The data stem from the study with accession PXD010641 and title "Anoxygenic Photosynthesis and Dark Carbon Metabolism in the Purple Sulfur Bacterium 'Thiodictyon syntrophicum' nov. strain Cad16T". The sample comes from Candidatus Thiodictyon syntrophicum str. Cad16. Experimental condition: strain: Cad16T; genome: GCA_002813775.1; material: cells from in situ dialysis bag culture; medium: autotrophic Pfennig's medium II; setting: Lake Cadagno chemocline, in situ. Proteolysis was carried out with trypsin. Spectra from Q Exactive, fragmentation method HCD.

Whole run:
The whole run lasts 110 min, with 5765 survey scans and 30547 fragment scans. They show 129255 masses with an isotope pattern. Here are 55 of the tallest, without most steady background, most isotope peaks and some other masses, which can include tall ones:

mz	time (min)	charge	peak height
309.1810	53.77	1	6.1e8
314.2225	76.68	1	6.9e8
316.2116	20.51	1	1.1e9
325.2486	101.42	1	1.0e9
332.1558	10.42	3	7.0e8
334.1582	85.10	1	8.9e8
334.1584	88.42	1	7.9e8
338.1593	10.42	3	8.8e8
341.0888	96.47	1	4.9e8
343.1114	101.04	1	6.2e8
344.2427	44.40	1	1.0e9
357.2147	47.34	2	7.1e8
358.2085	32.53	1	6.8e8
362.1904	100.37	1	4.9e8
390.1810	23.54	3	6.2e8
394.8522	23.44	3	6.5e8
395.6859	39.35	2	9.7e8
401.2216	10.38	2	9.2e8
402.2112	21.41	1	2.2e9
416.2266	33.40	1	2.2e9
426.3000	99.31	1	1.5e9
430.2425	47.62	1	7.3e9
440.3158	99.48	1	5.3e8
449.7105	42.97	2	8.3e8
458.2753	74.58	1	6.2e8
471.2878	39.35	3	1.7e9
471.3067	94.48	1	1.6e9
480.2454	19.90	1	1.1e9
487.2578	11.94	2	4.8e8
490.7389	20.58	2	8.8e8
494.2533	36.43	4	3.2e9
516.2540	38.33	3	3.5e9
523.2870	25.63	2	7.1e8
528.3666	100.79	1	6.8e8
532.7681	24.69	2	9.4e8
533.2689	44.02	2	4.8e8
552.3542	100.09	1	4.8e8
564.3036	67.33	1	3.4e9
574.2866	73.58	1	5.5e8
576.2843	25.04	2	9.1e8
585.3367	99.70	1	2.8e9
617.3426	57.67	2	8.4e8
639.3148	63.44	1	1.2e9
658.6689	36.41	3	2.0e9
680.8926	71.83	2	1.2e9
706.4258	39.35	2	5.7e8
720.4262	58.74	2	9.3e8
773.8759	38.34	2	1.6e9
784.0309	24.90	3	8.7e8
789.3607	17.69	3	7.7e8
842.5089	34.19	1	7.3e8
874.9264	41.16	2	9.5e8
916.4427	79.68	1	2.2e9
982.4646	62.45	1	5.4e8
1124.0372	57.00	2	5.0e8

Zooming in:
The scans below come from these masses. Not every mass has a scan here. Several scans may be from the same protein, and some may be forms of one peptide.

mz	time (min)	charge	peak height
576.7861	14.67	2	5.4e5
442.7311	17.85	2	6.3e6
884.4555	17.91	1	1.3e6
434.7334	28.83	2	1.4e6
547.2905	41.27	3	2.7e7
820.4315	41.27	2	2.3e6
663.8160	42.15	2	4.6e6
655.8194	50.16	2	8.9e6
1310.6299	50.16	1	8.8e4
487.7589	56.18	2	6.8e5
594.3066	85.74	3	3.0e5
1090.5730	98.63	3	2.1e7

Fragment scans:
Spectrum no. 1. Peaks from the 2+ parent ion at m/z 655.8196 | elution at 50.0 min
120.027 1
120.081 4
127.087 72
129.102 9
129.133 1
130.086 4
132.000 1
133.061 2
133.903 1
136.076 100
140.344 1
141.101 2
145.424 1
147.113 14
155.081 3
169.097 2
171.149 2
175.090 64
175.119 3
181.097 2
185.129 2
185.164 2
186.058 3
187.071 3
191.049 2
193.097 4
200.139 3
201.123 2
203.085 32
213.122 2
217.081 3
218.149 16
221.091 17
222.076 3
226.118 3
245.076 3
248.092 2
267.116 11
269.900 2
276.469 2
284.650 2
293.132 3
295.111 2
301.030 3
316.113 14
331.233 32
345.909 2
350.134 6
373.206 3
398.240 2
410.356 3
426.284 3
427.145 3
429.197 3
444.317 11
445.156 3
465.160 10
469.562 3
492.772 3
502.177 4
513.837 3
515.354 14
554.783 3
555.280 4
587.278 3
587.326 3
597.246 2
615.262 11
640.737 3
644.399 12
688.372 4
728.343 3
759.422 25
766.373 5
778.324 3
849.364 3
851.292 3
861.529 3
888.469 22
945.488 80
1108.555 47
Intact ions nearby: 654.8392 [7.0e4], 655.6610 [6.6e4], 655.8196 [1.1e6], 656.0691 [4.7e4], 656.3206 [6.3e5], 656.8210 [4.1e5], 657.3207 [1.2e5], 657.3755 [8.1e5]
Annotated peaks: 147.11 y1 | 218.15 y2 | 331.23 y3 | 444.32 y4 | 515.35 y5 | 644.40 y6 | 759.42 y7 | 888.47 y8 | 945.49 y9 | 1108.56 y10 | 554.78 y10^2 | 203.09 b2 | 129.10 y1-H2O | 130.09 y1-NH3 | 200.14 y2-H2O | 201.12 y2-NH3 | 175.09 a2 | 185.13 int(AI) | 187.07 int(GE) | 193.10 int(YG-CO) | 217.08 int(ED-CO) | 221.09 int(YG) | 245.08 int(ED) | 267.12 int(MY-CO) | 295.11 int(MY) | 316.11 int(DEA) | 350.13 int(YGE) | 429.20 int(DEAI) | 445.16 int(EDEA) | 465.16 int(YGED) | 136.08 Y immonium | 555.28 y10^2 iso1
Proposed sequence: AMYGEDEAILAK, probability 0.99
Protein: Triosephosphate isomerase (tpiA, A0A2K8UDZ5, Candidatus Thiodictyon)

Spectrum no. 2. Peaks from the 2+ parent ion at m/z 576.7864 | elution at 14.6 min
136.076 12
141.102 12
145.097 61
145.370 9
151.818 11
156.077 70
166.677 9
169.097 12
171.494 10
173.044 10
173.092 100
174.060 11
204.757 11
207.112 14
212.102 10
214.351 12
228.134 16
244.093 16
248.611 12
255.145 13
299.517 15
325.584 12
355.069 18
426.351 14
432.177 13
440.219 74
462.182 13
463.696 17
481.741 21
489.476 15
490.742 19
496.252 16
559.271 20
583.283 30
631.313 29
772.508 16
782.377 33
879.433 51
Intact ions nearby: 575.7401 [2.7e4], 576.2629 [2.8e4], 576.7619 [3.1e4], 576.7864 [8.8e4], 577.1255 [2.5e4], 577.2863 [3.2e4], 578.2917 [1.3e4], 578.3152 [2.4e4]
Annotated peaks: 156.08 y1 | 255.15 y2 | 583.28 y5 | 782.38 y7 | 879.43 y8 | 440.22 y8^2 | 490.74 y9^2 | 173.09 b2 | 481.74 y9-H2O^2 | 145.10 a2 | 141.10 int(PA-CO) | 169.10 int(PA) | 496.25 int(PAQAQ)
Proposed sequence: TATPAQAQEVH, probability 0.99
Protein: Triosephosphate isomerase (tpiA, A0A2K8UDZ5, Candidatus Thiodictyon)

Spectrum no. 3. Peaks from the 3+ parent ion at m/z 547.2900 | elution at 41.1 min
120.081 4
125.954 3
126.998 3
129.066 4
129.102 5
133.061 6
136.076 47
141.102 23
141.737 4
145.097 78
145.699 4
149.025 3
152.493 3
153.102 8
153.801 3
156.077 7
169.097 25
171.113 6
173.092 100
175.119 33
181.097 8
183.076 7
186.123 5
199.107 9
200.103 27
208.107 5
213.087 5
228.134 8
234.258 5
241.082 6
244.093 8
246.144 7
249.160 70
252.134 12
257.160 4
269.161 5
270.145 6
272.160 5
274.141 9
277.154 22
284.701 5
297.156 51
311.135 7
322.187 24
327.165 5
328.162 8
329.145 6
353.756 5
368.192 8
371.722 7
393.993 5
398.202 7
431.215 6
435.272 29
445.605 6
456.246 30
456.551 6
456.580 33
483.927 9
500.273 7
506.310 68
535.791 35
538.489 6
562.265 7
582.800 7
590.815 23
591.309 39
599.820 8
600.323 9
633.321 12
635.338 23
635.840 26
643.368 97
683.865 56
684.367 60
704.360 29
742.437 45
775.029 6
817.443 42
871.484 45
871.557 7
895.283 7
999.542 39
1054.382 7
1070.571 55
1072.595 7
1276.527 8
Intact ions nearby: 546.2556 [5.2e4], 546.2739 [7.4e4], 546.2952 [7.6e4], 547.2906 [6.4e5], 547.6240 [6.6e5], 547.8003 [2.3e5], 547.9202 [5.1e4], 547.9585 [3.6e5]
Relative to scan 2, this peptide measures about 487.29 Da heavier. Shared peaks include scan 2's b2. Moved by the same mass, divided by the ion's charge: that scan's y1 to 643.37 (y5 here), y2 to 742.44 (y6 here), y5 to 1070.57 (y9 here), y8^2 to 683.87 (y12^2 here).
Annotated peaks: 175.12 y1 | 435.27 y3 | 506.31 y4 | 643.37 y5 | 322.19 y5^2 | 742.44 y6 | 371.72 y6^2 | 871.48 y7 | 999.54 y8 | 500.27 y8^2 | 1070.57 y9 | 535.79 y9^2 | 599.82 y10^2 | 635.34 y11^2 | 683.87 y12^2 | 456.25 y12^3 | 173.09 b2 | 274.14 b3 | 590.82 y10-H2O^2 | 591.31 y10-NH3^2 | 145.10 a2 | 246.14 a3 | 141.10 int(PA-CO) | 169.10 int(PA) | 171.11 int(TP-CO) | 181.10 int(TP-H2O) | 199.11 int(TP) | 200.10 int(AQ) | 252.13 int(ATP-H2O) | 270.15 int(ATP) | 297.16 int(PAQ) | 311.14 int(AQE-H2O) | 328.16 int(QAQ) | 329.15 int(AQE) | 368.19 int(PAQA) | 398.20 int(TPAQ) | 120.08 F immonium | 456.58 y12^3 iso1 | 600.32 y10^2 iso1 | 635.84 y11^2 iso1 | 684.37 y12^2 iso1
Proposed sequence: TATPAQAQEVHAFIR, probability 0.99
Protein: Triosephosphate isomerase (tpiA, A0A2K8UDZ5, Candidatus Thiodictyon)

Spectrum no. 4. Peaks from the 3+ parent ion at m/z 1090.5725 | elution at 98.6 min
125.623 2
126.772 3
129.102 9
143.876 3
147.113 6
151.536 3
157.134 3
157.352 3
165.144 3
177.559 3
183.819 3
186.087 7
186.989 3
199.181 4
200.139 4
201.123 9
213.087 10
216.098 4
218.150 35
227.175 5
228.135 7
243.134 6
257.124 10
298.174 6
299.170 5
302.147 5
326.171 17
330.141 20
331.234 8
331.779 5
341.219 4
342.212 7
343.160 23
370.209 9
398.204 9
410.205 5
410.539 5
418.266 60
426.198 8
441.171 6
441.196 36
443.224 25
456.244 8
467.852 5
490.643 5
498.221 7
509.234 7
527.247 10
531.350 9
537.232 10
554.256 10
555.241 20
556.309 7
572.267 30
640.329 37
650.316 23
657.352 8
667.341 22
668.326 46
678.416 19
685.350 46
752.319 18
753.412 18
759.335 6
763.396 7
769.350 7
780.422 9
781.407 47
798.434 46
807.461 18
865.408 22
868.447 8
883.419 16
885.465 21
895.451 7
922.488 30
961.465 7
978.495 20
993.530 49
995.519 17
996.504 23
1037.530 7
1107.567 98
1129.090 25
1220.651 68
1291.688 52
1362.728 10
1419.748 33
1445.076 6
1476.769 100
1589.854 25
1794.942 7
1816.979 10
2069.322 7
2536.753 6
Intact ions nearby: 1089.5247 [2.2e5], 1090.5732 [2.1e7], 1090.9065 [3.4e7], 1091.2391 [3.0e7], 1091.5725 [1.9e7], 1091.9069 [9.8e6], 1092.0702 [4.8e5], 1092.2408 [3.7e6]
Annotated peaks: 147.11 y1 | 218.15 y2 | 331.23 y3 | 418.27 y4 | 531.35 y5 | 678.42 y6 | 807.46 y7 | 922.49 y8 | 993.53 y9 | 1107.57 y10 | 1220.65 y11 | 1291.69 y12 | 1362.73 y13 | 1419.75 y14 | 1476.77 y15 | 1589.85 y16 | 1816.98 y19 | 1129.09 y23^2 | 330.14 b4 | 443.22 b5 | 572.27 b6 | 685.35 b7 | 798.43 b8 | 885.47 b9 | 129.10 y1-H2O | 200.14 y2-H2O | 201.12 y2-NH3 | 426.20 b5-NH3 | 554.26 b6-H2O | 555.24 b6-NH3 | 667.34 b7-H2O | 668.33 b7-NH3 | 780.42 b8-H2O | 781.41 b8-NH3 | 868.45 b9-NH3 | 995.52 b10-H2O | 996.50 b10-NH3 | 302.15 a4 | 657.35 a7 | 186.09 int(NA) | 199.18 int(LL-CO) | 213.09 int(PD) | 216.10 int(SQ) | 227.18 int(LL) | 228.14 int(LN) | 243.13 int(LE) | 257.12 int(GGAA) | 299.17 int(NAL) | 326.17 int(PDI) | 341.22 int(GGLI) | 343.16 int(IDGG) | 370.21 int(AALN) | 441.20 int(PDID) | 498.22 int(PDIDG)
Proposed sequence: GSNALELLSQPDIDGGLIGGAALNADEFLSIAK, probability 0.98
Protein: Triosephosphate isomerase (tpiA, A0A2K8UDZ5, Candidatus Thiodictyon)

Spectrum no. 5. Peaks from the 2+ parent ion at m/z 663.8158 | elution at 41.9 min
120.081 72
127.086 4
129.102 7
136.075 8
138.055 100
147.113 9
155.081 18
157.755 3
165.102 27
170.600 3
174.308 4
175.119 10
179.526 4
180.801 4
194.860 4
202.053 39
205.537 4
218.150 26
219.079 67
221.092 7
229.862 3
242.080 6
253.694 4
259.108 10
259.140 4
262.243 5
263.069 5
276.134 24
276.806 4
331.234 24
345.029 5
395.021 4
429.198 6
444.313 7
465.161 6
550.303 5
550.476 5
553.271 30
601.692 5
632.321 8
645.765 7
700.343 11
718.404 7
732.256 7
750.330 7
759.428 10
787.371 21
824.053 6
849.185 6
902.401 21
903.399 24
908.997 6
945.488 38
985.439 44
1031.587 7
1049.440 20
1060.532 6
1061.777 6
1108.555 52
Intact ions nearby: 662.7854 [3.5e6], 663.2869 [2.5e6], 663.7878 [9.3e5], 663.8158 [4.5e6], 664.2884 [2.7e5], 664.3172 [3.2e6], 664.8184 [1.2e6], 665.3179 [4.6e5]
Compared with scan 1, this peptide measures about 15.99 Da heavier. Shared peaks include scan 1's y1, y2, y3, y4, y7, y9 and y10. Shifted by that mass: that scan's b2 to 219.08.
Annotated peaks: 147.11 y1 | 218.15 y2 | 331.23 y3 | 444.31 y4 | 759.43 y7 | 945.49 y9 | 1108.56 y10 | 219.08 b2 | 129.10 y1-H2O | 155.08 b2-CH4SO | 429.20 int(DEAI) | 465.16 int(YGED) | 136.08 Y immonium
Proposed sequence: AM[Oxidation]YGEDEAILAK, probability 0.99
Protein: Triosephosphate isomerase (tpiA, A0A2K8UDZ5, Candidatus Thiodictyon)

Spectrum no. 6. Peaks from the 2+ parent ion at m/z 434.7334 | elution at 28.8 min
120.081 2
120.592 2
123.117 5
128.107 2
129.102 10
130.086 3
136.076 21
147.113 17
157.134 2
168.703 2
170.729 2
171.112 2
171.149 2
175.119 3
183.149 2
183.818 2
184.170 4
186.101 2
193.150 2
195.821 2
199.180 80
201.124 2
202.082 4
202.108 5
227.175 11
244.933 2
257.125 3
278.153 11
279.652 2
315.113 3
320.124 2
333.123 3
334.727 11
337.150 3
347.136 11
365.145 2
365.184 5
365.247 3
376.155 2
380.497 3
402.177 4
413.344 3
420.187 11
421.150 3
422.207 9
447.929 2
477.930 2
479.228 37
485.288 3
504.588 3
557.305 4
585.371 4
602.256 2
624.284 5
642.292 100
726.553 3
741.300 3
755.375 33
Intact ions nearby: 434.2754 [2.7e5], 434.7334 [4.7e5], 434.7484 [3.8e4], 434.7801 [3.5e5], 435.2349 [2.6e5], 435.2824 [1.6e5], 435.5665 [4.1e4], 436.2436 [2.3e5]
Annotated peaks: 147.11 y1 | 278.15 y2 | 365.18 y3 | 422.21 y4 | 479.23 y5 | 642.29 y6 | 755.38 y7 | 227.18 b2 | 129.10 y1-H2O | 130.09 y1-NH3 | 624.28 y6-H2O | 199.18 a2 | 202.08 int(GGS) | 333.12 int(GGSM) | 365.15 int(YGGS) | 136.08 Y immonium
Proposed sequence: ILYGGSMK, probability 0.99
Protein: Triosephosphate isomerase (tpiA, A0A2K8UDZ5, Candidatus Thiodictyon)

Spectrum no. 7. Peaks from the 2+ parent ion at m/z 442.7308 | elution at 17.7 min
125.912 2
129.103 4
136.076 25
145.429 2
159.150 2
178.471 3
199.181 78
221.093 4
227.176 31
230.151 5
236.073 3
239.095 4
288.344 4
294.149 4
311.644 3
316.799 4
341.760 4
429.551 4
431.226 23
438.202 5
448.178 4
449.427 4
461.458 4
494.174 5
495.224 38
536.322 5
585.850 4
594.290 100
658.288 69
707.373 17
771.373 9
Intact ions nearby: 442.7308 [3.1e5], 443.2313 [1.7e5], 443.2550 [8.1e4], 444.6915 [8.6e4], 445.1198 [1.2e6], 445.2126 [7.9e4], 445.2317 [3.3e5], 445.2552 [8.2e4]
Relative to scan 6, the neutral mass is about 15.99 Da heavier. Recurring here: scan 6's b2. Moved by the same mass: that scan's y2 to 294.15, y4 to 438.20, y5 to 495.22, y6 to 658.29, y7 to 771.37.
Annotated peaks: 294.15 y2 | 438.20 y4 | 495.22 y5 | 658.29 y6 | 771.37 y7 | 227.18 b2 | 129.10 y1-H2O | 230.15 y2-CH4SO | 431.23 y5-CH4SO | 594.29 y6-CH4SO | 707.37 y7-CH4SO | 199.18 a2 | 221.09 int(YG) | 136.08 Y immonium
Proposed sequence: ILYGGSM[Oxidation]K, probability 0.99
Protein: Triosephosphate isomerase (tpiA, A0A2K8UDZ5, Candidatus Thiodictyon)

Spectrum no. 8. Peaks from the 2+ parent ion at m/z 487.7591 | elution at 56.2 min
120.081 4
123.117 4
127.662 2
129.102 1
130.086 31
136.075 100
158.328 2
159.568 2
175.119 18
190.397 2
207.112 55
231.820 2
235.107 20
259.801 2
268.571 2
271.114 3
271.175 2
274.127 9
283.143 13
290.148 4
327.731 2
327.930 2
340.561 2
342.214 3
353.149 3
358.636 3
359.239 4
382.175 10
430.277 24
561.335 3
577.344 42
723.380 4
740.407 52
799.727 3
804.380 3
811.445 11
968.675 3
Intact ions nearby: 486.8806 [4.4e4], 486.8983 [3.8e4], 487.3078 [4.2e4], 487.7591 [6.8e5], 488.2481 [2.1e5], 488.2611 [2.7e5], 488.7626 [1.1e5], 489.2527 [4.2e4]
Annotated peaks: 175.12 y1 | 359.24 y3 | 430.28 y4 | 577.34 y5 | 740.41 y6 | 811.45 y7 | 235.11 b2 | 271.18 y2-NH3 | 342.21 y3-NH3 | 723.38 y6-NH3 | 207.11 a2 | 290.15 int(FAA) | 382.18 int(AYF) | 120.08 F immonium | 136.08 Y immonium
Proposed sequence: YAYFAALR, probability 0.99
Protein: SHOCT domain-containing protein (THSYN_26850, A0A2K8UF56, Candidatus Thiodictyon)

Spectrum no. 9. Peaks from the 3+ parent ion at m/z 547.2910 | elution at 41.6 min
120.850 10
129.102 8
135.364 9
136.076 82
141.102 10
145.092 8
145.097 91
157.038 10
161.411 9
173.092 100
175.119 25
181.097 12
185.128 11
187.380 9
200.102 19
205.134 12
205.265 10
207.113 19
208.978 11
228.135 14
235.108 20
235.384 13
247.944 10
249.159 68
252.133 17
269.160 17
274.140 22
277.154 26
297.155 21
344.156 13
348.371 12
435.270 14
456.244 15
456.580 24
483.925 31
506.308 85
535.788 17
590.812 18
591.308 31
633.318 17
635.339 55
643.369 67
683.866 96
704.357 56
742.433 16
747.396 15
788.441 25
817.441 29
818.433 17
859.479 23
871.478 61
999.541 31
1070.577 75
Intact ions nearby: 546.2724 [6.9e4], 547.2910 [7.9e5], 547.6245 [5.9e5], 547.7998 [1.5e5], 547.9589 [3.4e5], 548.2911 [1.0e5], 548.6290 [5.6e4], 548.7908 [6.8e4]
The same precursor as scan 3. Recurring here: that scan's y6, y7, y8, y9, y9^2, y11^2, y12^2 and y12^3.
Annotated peaks: 175.12 y1 | 435.27 y3 | 506.31 y4 | 643.37 y5 | 742.43 y6 | 871.48 y7 | 999.54 y8 | 1070.58 y9 | 535.79 y9^2 | 635.34 y11^2 | 683.87 y12^2 | 456.24 y12^3 | 173.09 b2 | 274.14 b3 | 590.81 y10-H2O^2 | 591.31 y10-NH3^2 | 145.10 a2 | 200.10 int(AQ) | 297.16 int(PAQ) | 456.58 y12^3 iso1
Proposed sequence: TATPAQAQEVHAFIR, probability 0.99
Protein: Triosephosphate isomerase (tpiA, A0A2K8UDZ5, Candidatus Thiodictyon)

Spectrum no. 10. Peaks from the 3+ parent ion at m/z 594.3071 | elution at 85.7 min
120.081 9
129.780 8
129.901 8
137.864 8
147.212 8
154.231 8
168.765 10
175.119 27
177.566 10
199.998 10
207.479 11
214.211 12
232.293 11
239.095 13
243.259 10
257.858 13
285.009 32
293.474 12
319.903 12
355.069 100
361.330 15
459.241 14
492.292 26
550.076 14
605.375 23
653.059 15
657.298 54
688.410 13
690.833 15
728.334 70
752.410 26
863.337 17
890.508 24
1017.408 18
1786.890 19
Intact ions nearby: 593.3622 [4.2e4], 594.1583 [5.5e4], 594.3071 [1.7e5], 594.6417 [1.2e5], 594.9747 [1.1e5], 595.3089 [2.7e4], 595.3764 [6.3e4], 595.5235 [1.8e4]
Annotated peaks: 175.12 y1 | 492.29 y4 | 605.38 y5 | 752.41 y6 | 657.30 b6 | 728.33 b7 | 688.41 y6-CH4SO | 890.51 y8-CH4SO | 120.08 F immonium
Proposed sequence: HGFSIDAVTTM[Oxidation]LFAVR, probability 0.90
Protein: SHOCT domain-containing protein (THSYN_26850, A0A2K8UF56, Candidatus Thiodictyon)

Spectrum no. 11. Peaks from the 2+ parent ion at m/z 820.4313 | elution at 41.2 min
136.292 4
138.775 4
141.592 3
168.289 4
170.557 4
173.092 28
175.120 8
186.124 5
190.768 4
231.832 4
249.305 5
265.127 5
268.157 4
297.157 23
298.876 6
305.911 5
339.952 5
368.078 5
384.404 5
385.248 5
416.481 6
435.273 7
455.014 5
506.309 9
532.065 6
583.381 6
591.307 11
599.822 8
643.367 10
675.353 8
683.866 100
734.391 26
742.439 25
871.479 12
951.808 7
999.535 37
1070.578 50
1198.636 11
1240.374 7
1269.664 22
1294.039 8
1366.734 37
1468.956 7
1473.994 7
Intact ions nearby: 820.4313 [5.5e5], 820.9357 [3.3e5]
Same neutral mass as scan 3, in a different charge state and at about the same time. Shared peaks include that scan's y4, y5, y6, y7, y8, y9, y10^2 and y12^2.
Annotated peaks: 175.12 y1 | 435.27 y3 | 506.31 y4 | 643.37 y5 | 742.44 y6 | 871.48 y7 | 999.54 y8 | 1070.58 y9 | 1198.64 y10 | 599.82 y10^2 | 1269.66 y11 | 1366.73 y12 | 683.87 y12^2 | 734.39 y13^2 | 173.09 b2 | 591.31 y10-NH3^2 | 675.35 y12-NH3^2 | 297.16 int(PAQ)
Proposed sequence: TATPAQAQEVHAFIR, probability 0.99
Protein: Triosephosphate isomerase (tpiA, A0A2K8UDZ5, Candidatus Thiodictyon)

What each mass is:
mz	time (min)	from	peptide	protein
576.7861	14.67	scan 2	TATPAQAQEVH	tpiA
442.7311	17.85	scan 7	ILYGGSM[Oxidation]K	tpiA
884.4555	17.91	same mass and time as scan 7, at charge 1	ILYGGSM[Oxidation]K	tpiA
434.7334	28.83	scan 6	ILYGGSMK	tpiA
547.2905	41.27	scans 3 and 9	TATPAQAQEVHAFIR	tpiA
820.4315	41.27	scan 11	TATPAQAQEVHAFIR	tpiA
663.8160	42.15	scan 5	AM[Oxidation]YGEDEAILAK	tpiA
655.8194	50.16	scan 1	AMYGEDEAILAK	tpiA
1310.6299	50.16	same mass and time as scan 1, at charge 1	AMYGEDEAILAK	tpiA
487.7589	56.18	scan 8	YAYFAALR	SHOCT domain-containing protein (A0A2K8UF56)
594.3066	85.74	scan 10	HGFSIDAVTTM[Oxidation]LFAVR	SHOCT domain-containing protein (A0A2K8UF56)
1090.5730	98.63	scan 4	GSNALELLSQPDIDGGLIGGAALNADEFLSIAK	tpiA

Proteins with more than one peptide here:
- Scans 1, 2, 3, 4, 5, 6, 7, 9 and 11: 5 peptides of Triosephosphate isomerase (tpiA, A0A2K8UDZ5, Candidatus Thiodictyon). These scans cover residues 100-111, 177-191 and 207-247 of its 254 residues.
- Scans 8 and 10: 2 peptides of SHOCT domain-containing protein (THSYN_26850, A0A2K8UF56, Candidatus Thiodictyon). These scans cover residues 19-34 and 149-156 of its 213 residues.